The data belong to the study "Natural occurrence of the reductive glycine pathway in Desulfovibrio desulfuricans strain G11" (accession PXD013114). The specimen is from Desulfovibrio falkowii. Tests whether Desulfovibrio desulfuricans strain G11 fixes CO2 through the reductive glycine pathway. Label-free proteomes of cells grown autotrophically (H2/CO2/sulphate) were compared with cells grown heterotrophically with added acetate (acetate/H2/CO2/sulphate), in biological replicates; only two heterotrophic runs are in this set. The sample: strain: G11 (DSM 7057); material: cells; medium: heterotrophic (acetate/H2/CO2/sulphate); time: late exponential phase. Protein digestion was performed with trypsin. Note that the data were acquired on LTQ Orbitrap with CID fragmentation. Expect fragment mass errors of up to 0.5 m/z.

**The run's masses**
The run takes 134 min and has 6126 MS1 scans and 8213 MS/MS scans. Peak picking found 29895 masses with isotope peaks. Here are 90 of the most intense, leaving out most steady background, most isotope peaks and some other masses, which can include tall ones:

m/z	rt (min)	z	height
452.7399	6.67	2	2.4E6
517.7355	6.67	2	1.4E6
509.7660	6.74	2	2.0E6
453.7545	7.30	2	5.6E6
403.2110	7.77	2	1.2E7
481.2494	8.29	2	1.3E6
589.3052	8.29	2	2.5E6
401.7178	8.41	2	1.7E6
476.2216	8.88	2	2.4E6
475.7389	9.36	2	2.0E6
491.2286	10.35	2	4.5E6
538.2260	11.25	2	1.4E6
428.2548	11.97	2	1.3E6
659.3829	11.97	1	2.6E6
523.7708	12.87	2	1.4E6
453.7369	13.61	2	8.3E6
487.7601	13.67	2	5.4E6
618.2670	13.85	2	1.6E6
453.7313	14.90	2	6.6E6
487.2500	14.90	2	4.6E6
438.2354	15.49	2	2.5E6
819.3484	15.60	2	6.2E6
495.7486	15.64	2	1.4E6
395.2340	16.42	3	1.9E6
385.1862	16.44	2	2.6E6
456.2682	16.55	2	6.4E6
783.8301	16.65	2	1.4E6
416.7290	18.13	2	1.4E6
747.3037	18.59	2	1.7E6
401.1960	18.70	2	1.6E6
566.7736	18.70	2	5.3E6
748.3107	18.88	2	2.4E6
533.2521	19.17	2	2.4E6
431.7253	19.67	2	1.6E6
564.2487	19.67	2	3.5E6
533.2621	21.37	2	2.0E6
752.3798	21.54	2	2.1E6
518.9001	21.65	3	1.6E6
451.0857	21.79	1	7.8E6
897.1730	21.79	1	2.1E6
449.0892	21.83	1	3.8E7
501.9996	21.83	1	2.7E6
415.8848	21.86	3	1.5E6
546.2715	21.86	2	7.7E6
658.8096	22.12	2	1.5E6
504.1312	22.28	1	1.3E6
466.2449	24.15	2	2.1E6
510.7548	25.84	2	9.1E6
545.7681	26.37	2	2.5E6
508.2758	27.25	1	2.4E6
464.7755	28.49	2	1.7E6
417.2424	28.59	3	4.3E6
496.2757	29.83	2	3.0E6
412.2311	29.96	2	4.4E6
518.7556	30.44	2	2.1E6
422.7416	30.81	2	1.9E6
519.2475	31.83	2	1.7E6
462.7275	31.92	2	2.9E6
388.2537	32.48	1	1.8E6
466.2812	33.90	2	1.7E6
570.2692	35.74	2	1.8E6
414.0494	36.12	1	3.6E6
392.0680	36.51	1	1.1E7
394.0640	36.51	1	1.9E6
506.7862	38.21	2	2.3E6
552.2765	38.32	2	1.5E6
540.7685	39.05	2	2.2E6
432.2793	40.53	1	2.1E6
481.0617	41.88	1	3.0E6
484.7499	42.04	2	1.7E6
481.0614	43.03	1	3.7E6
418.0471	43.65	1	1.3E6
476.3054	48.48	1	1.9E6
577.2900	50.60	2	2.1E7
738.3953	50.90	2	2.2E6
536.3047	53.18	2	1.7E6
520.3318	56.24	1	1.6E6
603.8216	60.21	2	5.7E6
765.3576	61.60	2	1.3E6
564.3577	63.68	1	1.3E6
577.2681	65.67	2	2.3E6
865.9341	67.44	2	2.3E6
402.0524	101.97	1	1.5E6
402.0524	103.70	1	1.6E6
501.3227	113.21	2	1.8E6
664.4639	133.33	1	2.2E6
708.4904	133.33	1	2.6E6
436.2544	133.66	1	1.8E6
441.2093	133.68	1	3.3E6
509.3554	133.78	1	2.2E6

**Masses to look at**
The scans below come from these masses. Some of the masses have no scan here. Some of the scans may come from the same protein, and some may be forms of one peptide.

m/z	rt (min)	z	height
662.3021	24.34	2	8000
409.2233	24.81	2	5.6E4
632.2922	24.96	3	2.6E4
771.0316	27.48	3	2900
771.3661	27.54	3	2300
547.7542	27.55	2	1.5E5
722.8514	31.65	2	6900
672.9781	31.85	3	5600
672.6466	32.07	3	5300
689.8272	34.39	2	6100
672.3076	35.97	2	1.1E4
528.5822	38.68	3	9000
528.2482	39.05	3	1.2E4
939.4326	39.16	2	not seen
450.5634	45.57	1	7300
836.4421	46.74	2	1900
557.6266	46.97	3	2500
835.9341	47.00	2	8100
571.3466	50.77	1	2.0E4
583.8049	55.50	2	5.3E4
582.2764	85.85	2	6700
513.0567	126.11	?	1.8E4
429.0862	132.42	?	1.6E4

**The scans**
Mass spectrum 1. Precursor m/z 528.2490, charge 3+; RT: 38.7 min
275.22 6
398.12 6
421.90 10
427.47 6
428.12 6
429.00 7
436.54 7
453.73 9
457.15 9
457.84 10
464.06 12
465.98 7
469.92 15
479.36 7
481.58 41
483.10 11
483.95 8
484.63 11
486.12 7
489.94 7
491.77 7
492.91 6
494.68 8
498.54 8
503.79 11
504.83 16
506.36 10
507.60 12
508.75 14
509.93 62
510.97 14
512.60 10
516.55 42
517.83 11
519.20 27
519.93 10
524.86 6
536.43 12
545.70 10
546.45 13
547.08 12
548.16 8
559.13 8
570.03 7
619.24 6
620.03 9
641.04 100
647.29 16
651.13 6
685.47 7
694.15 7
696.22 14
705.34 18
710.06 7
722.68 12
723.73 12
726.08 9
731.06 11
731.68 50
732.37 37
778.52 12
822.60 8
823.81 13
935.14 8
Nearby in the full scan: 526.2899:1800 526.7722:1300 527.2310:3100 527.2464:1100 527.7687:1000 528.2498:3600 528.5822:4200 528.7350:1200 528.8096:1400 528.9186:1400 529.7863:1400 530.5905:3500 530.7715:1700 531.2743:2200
Best candidate: C[Propionamide]QYEPIMETNRK
Chance of being right: 0.95
Peak annotations: {"a_2": 275.22, "b_3": 465.98, "y_8^2": 494.68, "y_10^2 or b_10^2": 641.04, "y_5": 647.29, "y_11^2": 705.34, "y_6": 778.52}

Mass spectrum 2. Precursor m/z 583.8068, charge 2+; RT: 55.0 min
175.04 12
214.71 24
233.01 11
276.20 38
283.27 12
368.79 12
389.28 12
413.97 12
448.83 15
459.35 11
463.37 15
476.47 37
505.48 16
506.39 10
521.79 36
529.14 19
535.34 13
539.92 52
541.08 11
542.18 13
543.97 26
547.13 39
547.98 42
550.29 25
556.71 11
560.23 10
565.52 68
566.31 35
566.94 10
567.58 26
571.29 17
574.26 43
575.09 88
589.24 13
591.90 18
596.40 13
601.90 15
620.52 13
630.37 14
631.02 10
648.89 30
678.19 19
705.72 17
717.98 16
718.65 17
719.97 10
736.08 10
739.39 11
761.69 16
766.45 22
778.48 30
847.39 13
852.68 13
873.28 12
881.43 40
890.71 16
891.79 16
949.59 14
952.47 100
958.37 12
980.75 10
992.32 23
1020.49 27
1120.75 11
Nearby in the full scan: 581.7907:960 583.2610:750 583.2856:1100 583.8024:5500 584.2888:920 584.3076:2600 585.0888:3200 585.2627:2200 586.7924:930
Best candidate: LTAYEAELTR
Chance of being right: 0.99
Source protein: ATP synthase subunit b (atpF, A0ABQ0ECZ4)
Peak annotations: {"y_1": 175.04, "y_2": 276.20, "y_3": 389.28, "b_5-18": 560.23, "y_5-18": 571.29, "prec-18^2": 575.09, "y_5": 589.24, "b_7": 778.48, "y_7": 881.43, "y_8": 952.47, "b_9": 992.32}

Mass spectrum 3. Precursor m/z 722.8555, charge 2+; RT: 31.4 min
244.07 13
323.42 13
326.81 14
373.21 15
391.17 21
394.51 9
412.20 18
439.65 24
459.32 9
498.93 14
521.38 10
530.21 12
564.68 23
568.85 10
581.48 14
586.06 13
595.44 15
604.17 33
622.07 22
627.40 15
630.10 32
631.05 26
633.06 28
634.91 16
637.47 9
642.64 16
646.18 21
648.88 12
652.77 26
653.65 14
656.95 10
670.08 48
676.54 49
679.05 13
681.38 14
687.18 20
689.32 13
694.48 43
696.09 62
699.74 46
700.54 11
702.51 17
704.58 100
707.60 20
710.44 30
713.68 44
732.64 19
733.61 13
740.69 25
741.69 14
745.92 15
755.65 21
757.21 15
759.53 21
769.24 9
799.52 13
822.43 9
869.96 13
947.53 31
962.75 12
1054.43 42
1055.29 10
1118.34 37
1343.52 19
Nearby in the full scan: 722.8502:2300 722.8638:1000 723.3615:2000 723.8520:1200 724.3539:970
Best candidate: ALAAGGDGVENVSER
Chance of being right: 0.99
Source protein: DUF883 domain-containing protein (Defa_29600, A0ABQ0ECL7)
Peak annotations: {"y_3": 391.17, "y_5": 604.17, "y_14^2": 687.18, "prec-18^2": 713.68, "b_12": 1054.43, "b_12+i": 1055.29, "y_11": 1118.34}

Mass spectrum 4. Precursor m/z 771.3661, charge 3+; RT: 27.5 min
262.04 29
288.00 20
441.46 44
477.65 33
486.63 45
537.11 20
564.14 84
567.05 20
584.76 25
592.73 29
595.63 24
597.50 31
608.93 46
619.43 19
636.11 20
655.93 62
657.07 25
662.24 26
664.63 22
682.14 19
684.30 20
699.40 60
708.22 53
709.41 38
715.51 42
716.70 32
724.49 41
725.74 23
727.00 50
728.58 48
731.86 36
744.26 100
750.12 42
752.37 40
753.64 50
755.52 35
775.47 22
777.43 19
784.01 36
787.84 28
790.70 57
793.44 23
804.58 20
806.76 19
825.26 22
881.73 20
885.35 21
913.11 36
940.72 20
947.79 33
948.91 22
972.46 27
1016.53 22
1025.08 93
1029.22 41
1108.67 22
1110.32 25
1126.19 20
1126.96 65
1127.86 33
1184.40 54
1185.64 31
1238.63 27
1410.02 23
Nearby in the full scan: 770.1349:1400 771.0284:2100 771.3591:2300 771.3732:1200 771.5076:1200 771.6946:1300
Best candidate: SAEKQSIPASGQPGSPHEMESR via the M+2 peak
Chance of being right: 0.99
Source protein: Lysozyme inhibitor LprI-like N-terminal domain-containing protein (Defa_17180, A0ABQ0E9C6)
Peak annotations: {"y_2": 262.04, "b_3": 288.00, "y_8^2": 486.63, "b_12^2": 592.73, "y_12^2": 655.93, "b_7": 744.26, "y_15^2": 784.01, "y_7": 885.35, "y_18^2": 947.79, "y_8": 972.46, "b_20^2": 1025.08, "y_9": 1029.22, "y_10": 1126.19, "b_12": 1184.40}

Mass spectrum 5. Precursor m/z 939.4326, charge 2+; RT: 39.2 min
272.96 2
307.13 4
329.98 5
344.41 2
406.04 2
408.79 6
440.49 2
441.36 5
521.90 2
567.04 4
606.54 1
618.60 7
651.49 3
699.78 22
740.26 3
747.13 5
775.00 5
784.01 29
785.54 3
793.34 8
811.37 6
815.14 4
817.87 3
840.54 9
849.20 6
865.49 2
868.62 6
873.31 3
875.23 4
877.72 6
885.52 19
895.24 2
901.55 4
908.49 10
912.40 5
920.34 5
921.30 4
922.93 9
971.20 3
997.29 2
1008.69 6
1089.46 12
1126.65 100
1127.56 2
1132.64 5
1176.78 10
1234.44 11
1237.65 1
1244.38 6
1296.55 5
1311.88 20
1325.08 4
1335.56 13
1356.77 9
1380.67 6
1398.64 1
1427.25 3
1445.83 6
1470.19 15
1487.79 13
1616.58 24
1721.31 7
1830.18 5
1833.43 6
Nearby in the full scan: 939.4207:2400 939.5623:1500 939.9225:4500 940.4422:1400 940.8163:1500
Best candidate: [Gln->pyro-Glu]-QSIPASGQPGSPHEMESR
Chance of being right: 0.90
Source protein: Lysozyme inhibitor LprI-like N-terminal domain-containing protein (Defa_17180, A0ABQ0E9C6)
Peak annotations: {"b_7-18": 606.54, "y_5": 651.49, "y_13^2": 699.78, "y_15-18^2": 775.00, "y_15^2": 784.01, "y_16^2": 840.54, "y_7-17": 868.62, "y_7": 885.52, "y_10": 1126.65, "y_10+i": 1127.56, "y_11-17": 1237.65, "y_12": 1311.88, "b_14": 1356.77, "y_13-18": 1380.67, "y_13": 1398.64, "b_15": 1487.79}

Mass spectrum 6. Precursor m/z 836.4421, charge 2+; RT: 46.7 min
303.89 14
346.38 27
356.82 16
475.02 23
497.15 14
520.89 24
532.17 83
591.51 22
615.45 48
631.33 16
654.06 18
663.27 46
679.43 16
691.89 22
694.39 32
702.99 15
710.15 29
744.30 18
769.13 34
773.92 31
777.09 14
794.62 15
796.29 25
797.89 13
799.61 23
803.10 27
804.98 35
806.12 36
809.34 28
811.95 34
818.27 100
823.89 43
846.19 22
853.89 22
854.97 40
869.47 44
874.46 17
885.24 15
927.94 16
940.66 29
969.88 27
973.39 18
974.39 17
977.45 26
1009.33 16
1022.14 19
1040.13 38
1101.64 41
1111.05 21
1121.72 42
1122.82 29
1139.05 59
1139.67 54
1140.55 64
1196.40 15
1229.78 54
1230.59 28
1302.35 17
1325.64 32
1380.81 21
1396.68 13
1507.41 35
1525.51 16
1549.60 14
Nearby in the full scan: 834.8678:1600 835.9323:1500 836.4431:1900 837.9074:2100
Best candidate: AAGLEQQQTLVGEAQK via the M+1 peak
Chance of being right: 0.99
Source protein: ATP synthase subunit b (atpF, A0ABQ0ECZ4)
Peak annotations: {"y_3": 346.38, "y_4": 475.02, "y_5": 532.17, "y_11^2": 615.45, "y_6": 631.33, "y_7": 744.30, "b_8-17": 809.34, "y_9": 973.39, "y_10": 1101.64, "b_11": 1139.67, "y_11": 1229.78, "y_11+i": 1230.59, "b_13": 1325.64, "b_14": 1396.68}

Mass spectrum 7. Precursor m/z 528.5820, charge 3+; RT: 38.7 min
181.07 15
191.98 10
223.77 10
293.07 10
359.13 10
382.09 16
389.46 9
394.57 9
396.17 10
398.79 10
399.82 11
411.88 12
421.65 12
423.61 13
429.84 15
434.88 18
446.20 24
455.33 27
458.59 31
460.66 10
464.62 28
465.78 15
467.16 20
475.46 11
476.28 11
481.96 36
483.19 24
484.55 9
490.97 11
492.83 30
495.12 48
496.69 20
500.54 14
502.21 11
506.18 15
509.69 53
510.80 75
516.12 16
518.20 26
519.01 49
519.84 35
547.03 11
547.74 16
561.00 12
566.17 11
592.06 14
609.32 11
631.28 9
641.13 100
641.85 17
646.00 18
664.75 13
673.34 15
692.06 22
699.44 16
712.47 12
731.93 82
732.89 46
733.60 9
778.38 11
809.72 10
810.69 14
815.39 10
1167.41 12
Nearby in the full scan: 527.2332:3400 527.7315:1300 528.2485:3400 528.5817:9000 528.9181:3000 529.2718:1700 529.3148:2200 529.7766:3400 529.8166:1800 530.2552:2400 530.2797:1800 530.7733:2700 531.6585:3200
Best candidate: C[Propionamide]QYEPIMETNRK via the M+1 peak
Chance of being right: 0.90
Other contenders: C[Propionamide]Q[Deamidated]YEPIMETNRK, probability 0.05
The extra dalton could be deamidation or an isotope peak.
Peak annotations (best match): {"y_7^2": 446.20, "y_8^2": 495.12, "y_4": 518.20, "y_10^2 or b_10^2": 641.13, "y_6": 778.38}

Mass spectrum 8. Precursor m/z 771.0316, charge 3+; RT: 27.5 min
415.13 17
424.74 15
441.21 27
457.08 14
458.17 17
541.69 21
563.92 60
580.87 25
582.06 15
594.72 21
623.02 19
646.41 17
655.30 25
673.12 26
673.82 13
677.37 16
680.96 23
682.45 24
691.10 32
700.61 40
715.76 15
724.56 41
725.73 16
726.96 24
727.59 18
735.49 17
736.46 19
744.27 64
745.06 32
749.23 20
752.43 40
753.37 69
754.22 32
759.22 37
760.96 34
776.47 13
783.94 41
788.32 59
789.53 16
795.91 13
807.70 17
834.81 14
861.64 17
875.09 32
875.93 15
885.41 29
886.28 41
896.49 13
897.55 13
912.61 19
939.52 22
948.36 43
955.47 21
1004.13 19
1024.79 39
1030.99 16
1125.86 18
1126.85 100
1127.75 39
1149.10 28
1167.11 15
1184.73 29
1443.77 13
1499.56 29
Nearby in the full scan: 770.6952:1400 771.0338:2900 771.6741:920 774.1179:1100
Best candidate: SAEKQSIPASGQPGSPHEMESR via the M+1 peak
Chance of being right: 0.90
Source protein: Lysozyme inhibitor LprI-like N-terminal domain-containing protein (Defa_17180, A0ABQ0E9C6)
Peak annotations: {"b_9^2": 457.08, "y_10^2": 563.92, "y_14^2": 735.49, "b_7": 744.27, "y_15^2": 783.94, "y_6": 788.32, "y_7": 885.41, "b_9": 912.61, "y_18^2": 948.36, "y_8-17": 955.47, "b_20^2": 1024.79, "b_12": 1184.73}

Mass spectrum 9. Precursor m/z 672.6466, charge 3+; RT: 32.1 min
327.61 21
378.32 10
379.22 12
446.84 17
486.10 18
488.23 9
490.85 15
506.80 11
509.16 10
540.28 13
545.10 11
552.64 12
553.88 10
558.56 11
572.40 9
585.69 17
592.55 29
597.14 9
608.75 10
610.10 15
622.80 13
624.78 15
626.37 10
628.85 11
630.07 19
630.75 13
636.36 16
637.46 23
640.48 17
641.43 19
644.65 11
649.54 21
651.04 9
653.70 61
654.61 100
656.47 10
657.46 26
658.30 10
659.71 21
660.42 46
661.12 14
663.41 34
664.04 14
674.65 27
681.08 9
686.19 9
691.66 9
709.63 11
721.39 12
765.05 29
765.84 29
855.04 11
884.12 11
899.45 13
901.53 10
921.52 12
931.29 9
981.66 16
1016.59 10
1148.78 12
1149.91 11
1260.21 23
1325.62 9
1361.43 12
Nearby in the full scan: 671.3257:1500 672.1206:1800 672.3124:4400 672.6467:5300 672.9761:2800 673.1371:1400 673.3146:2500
Best candidate: AESQEKDLDDETPAPVDR via the M+1 peak
Chance of being right: 0.85
Source protein: Lysozyme inhibitor LprI-like N-terminal domain-containing protein (Defa_17180, A0ABQ0E9C6)
Peak annotations: {"y_6^2": 327.61, "y_7^2": 378.32, "y_4": 486.10, "b_5": 545.10, "b_11^2": 630.75, "y_6": 654.61, "b_12^2": 681.08, "b_11": 1260.21, "b_12": 1361.43}

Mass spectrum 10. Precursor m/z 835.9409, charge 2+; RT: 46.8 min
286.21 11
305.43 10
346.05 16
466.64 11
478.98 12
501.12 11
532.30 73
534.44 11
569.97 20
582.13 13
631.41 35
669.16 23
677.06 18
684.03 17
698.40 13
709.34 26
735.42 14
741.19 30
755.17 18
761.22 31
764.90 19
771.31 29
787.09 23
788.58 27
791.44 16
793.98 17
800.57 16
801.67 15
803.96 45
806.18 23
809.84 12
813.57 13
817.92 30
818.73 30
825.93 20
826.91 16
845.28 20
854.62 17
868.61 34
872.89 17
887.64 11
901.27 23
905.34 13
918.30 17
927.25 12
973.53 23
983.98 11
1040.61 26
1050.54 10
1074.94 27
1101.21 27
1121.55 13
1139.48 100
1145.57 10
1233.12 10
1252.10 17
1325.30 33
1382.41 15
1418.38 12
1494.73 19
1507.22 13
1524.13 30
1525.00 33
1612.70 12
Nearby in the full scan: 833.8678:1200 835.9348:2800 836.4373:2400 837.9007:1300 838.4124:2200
Best candidate: AAGLEQQQTLVGEAQK
Chance of being right: 0.99
Source protein: ATP synthase subunit b (atpF, A0ABQ0ECZ4)
Peak annotations: {"y_3": 346.05, "y_5": 532.30, "y_6": 631.41, "b_7": 698.40, "y_14^2": 764.90, "y_15^2": 800.57, "y_8": 845.28, "b_9": 927.25, "y_9": 973.53, "b_10": 1040.61, "b_11-18": 1121.55, "b_11": 1139.48, "b_15": 1525.00}

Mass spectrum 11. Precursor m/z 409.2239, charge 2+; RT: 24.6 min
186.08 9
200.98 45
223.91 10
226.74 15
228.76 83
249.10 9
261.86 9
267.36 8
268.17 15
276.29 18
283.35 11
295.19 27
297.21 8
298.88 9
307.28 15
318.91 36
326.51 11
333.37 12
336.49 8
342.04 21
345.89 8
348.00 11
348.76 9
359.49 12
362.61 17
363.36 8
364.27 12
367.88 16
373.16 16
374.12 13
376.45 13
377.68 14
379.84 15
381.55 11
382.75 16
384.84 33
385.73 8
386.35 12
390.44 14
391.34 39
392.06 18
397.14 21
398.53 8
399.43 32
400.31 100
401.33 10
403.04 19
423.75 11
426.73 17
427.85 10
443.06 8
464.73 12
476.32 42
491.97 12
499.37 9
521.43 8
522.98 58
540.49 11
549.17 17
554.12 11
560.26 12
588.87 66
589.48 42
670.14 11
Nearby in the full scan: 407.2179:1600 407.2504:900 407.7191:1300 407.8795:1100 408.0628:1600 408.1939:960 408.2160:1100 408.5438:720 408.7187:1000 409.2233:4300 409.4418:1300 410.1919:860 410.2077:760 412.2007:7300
Best candidate: DIIAETR
Chance of being right: 0.65
Source protein: ATP synthase subunit b (atpF, A0ABQ0ECZ4), if the peptide is right
Peak annotations: {"a_2": 200.98, "y_2": 276.29, "b_3": 342.04, "prec-18^2": 400.31, "y_4": 476.32, "y_5": 589.48}

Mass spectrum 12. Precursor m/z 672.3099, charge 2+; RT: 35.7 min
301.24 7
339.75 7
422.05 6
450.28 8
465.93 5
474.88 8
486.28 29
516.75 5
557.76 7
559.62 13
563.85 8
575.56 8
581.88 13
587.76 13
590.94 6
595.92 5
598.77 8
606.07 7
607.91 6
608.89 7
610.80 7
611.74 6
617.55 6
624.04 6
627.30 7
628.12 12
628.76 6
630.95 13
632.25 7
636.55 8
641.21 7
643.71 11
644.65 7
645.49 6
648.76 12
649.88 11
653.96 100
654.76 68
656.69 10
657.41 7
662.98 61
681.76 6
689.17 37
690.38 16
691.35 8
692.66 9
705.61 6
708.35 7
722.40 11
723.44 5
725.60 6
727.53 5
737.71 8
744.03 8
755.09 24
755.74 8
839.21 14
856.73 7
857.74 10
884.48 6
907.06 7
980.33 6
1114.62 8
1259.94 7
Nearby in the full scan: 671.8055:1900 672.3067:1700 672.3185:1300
Best candidate: DLDDETPAPVDR via the M+1 peak
Chance of being right: 0.99
Source protein: Lysozyme inhibitor LprI-like N-terminal domain-containing protein (Defa_17180, A0ABQ0E9C6)
Peak annotations: {"y_4": 486.28, "y_10^2": 557.76, "y_6": 653.96, "prec-18^2": 662.98, "b_6": 689.17, "y_7": 755.09, "b_8-18": 839.21, "y_8": 884.48, "y_10": 1114.62}

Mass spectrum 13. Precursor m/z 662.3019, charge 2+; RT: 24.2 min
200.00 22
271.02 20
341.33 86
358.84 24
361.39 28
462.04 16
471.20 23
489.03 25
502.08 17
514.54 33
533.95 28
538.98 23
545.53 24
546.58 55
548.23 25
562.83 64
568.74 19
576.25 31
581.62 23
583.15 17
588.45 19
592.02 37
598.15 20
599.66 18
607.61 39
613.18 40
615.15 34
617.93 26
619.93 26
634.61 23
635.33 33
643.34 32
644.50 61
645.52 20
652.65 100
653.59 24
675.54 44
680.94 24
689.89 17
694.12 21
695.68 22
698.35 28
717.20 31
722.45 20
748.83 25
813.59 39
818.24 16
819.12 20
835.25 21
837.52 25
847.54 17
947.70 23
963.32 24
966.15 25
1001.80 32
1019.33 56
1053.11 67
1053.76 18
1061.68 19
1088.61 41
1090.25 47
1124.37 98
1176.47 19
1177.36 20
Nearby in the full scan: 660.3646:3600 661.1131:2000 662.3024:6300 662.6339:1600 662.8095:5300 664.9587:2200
Best candidate: AQASMMQAEAASK
Chance of being right: 0.99
Source protein: Methyl-accepting chemotaxis protein (Defa_28700, A0ABQ0ECB6)
Peak annotations: {"b_2": 200.00, "b_3": 271.02, "b_5-18": 471.20, "b_5": 489.03, "y_11^2": 562.83, "y_6": 576.25, "y_8-17": 818.24, "b_8": 819.12, "y_8": 835.25, "y_9": 966.15, "b_10": 1019.33, "y_10": 1053.11, "b_11": 1090.25, "y_11": 1124.37, "b_12": 1177.36}

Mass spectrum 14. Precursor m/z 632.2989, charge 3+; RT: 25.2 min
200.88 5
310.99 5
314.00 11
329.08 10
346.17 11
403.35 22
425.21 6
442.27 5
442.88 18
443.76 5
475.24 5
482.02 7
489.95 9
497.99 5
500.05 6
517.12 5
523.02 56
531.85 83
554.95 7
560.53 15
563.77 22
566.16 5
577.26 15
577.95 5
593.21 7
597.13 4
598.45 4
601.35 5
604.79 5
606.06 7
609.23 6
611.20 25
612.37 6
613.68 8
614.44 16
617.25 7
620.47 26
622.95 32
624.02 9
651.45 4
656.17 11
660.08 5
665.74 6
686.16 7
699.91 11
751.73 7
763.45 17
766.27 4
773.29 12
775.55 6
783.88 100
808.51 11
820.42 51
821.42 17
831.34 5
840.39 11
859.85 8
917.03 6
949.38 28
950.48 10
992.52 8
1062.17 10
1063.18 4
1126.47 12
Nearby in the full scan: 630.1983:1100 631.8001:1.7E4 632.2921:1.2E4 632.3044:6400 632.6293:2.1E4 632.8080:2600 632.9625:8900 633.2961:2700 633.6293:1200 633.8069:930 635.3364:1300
Relative to scan 5, the neutral mass is about 17.02 Da heavier. Recurring here: scan 5's y_5, y_10, y_13^2, y_15^2 and y_16^2.
Best candidate: QSIPASGQPGSPHEMESR
Chance of being right: 0.90
Source protein: Lysozyme inhibitor LprI-like N-terminal domain-containing protein (Defa_17180, A0ABQ0E9C6)
Peak annotations: {"b_3": 329.08, "y_15^3": 523.02, "y_10^2": 563.77, "b_13^2": 622.95, "y_5": 651.45, "y_12^2": 656.17, "y_13^2": 699.91, "y_15^2": 783.88, "b_16-18^2": 808.51, "y_16^2": 840.39, "b_11-18": 992.52, "y_10": 1126.47}

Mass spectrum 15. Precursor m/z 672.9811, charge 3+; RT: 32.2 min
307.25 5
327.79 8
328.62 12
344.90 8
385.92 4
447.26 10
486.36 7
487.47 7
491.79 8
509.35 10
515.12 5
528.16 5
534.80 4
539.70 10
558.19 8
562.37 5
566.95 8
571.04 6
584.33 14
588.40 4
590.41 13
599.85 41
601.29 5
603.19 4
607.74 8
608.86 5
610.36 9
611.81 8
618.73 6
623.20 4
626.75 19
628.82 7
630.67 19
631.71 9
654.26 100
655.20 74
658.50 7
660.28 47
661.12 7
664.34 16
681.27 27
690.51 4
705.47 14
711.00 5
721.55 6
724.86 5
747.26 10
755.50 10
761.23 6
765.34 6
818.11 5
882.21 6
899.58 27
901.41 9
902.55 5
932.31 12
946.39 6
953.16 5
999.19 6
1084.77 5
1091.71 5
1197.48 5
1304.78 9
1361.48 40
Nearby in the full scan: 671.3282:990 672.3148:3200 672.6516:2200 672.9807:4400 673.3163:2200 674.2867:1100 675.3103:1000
Best candidate: AESQEKDLDDETPAPVDR via the M+2 peak
Chance of being right: 0.60
Source protein: Lysozyme inhibitor LprI-like N-terminal domain-containing protein (Defa_17180, A0ABQ0E9C6), if the peptide is right
Peak annotations: {"y_6^2": 327.79, "y_4": 486.36, "y_16-18^3": 599.85, "b_11^2": 630.67, "y_6": 654.26, "b_12^2": 681.27, "y_7": 755.50, "b_14^2": 765.34, "b_8": 901.41, "b_8+i": 902.55, "b_12": 1361.48}

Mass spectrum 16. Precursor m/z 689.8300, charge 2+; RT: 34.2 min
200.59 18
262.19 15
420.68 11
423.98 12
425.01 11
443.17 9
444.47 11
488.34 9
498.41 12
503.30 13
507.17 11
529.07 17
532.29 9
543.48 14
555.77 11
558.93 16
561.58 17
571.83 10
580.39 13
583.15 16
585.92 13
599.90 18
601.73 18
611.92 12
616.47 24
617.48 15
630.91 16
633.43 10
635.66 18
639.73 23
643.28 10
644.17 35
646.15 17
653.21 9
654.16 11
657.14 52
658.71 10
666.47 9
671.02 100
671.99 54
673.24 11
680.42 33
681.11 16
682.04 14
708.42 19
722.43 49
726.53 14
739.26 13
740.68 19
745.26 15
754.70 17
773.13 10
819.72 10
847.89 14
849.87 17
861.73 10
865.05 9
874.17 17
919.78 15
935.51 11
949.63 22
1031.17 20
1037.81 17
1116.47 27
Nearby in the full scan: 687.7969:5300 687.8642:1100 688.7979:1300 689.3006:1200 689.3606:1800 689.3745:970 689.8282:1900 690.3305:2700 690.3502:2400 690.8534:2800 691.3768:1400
Best candidate: AAC[Propionamide]IVGAGGGMGTSR
Chance of being right: 0.98
Source protein: NAD(P)H-dependent FMN reductase (Defa_26420, A0ABQ0EBH2)
Peak annotations: {"y_2": 262.19, "b_5": 529.07, "b_7": 657.14, "prec-18^2": 680.42, "y_8": 722.43}

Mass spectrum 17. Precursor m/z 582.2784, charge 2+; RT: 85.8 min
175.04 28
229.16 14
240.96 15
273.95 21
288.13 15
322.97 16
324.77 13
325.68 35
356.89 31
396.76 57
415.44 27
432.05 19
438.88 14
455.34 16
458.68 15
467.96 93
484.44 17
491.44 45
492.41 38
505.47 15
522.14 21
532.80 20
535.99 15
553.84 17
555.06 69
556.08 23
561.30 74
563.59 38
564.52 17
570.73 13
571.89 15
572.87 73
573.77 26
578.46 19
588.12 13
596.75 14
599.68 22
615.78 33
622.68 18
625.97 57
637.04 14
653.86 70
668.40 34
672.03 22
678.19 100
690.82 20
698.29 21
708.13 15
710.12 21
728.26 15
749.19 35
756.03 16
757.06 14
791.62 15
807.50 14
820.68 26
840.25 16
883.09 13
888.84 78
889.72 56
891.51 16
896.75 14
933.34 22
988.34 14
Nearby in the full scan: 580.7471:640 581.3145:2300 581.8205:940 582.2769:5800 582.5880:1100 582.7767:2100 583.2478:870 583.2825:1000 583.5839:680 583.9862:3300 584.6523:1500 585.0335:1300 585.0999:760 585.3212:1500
Best candidate: ETLAAWDAMR
Chance of being right: 0.99
Source protein: Lysozyme inhibitor LprI-like N-terminal domain-containing protein (Defa_17180, A0ABQ0E9C6)
Peak annotations: {"y_1": 175.04, "y_2-18": 288.13, "prec-18^2": 572.87, "y_5": 678.19, "y_6": 749.19, "b_8-18": 840.25, "y_8": 933.34}

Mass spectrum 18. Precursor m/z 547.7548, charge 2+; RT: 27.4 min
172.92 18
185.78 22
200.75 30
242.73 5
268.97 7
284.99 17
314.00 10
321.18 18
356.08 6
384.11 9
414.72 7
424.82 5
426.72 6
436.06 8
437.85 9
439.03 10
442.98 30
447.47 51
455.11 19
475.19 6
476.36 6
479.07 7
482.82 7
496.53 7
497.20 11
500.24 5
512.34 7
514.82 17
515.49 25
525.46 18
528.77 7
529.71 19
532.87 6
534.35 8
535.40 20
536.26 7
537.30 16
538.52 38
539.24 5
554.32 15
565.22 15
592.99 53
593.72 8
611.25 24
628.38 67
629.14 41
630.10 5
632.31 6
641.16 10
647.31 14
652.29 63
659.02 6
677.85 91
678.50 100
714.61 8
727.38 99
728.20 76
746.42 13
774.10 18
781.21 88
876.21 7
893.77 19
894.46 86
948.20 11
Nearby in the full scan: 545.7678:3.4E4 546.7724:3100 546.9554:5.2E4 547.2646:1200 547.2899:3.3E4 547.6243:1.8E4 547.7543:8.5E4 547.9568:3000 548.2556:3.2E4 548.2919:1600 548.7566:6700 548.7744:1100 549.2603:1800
Best candidate: SLLESEDC[Propionamide]K
Chance of being right: 0.99
Peak annotations: {"a_2": 172.92, "b_3": 314.00, "y_2": 321.18, "y_3": 436.06, "b_4": 442.98, "y_7^2": 447.47, "b_5-18": 512.34, "prec-18^2": 538.52, "y_4": 565.22, "b_6-18": 641.16, "y_5": 652.29, "b_7": 774.10, "y_6": 781.21, "y_7-18": 876.21, "y_7": 894.46, "b_8": 948.20}

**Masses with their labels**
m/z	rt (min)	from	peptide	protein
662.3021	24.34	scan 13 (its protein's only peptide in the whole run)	AQASMMQAEAASK	Methyl-accepting chemotaxis protein (A0ABQ0ECB6) (rests on one peptide)
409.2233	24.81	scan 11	DIIAETR (uncertain)	atpF, if the peptide is right
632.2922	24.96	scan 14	QSIPASGQPGSPHEMESR	Lysozyme inhibitor LprI-like N-terminal domain-containing protein (A0ABQ0E9C6)
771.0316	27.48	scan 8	SAEKQSIPASGQPGSPHEMESR via the M+1 peak	Lysozyme inhibitor LprI-like N-terminal domain-containing protein (A0ABQ0E9C6)
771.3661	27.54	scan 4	SAEKQSIPASGQPGSPHEMESR via the M+2 peak	Lysozyme inhibitor LprI-like N-terminal domain-containing protein (A0ABQ0E9C6)
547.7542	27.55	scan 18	SLLESEDC[Propionamide]K	-
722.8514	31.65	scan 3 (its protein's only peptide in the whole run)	ALAAGGDGVENVSER	DUF883 domain-containing protein (A0ABQ0ECL7) (rests on one peptide)
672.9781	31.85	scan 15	AESQEKDLDDETPAPVDR via the M+2 peak (uncertain)	Lysozyme inhibitor LprI-like N-terminal domain-containing protein (A0ABQ0E9C6), if the peptide is right
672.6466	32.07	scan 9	AESQEKDLDDETPAPVDR via the M+1 peak	Lysozyme inhibitor LprI-like N-terminal domain-containing protein (A0ABQ0E9C6)
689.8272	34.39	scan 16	AAC[Propionamide]IVGAGGGMGTSR	NAD(P)H-dependent FMN reductase (A0ABQ0EBH2)
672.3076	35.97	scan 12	DLDDETPAPVDR via the M+1 peak	Lysozyme inhibitor LprI-like N-terminal domain-containing protein (A0ABQ0E9C6)
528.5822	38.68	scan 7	C[Propionamide]QYEPIMETNRK via the M+1 peak	-
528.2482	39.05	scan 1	C[Propionamide]QYEPIMETNRK	-
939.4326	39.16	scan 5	[Gln->pyro-Glu]-QSIPASGQPGSPHEMESR	Lysozyme inhibitor LprI-like N-terminal domain-containing protein (A0ABQ0E9C6)
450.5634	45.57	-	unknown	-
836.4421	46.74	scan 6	AAGLEQQQTLVGEAQK via the M+1 peak	atpF
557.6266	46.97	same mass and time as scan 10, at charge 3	AAGLEQQQTLVGEAQK	atpF
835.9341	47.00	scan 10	AAGLEQQQTLVGEAQK	atpF
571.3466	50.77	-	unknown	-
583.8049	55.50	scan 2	LTAYEAELTR	atpF
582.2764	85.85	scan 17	ETLAAWDAMR	Lysozyme inhibitor LprI-like N-terminal domain-containing protein (A0ABQ0E9C6)
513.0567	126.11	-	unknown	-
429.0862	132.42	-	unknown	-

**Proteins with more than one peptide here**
- Scans 2, 6 and 10: 2 peptides of ATP synthase subunit b (atpF, A0ABQ0ECZ4). These scans cover residues 59-68 and 82-97 of its 139 residues. Scan 11 may belong here too.
- Scans 4, 5, 8, 9, 12, 14 and 17: 5 peptides of Lysozyme inhibitor LprI-like N-terminal domain-containing protein (Defa_17180, A0ABQ0E9C6). These scans cover residues 34-73 and 129-138 of its 181 residues. Scan 15 may belong here too.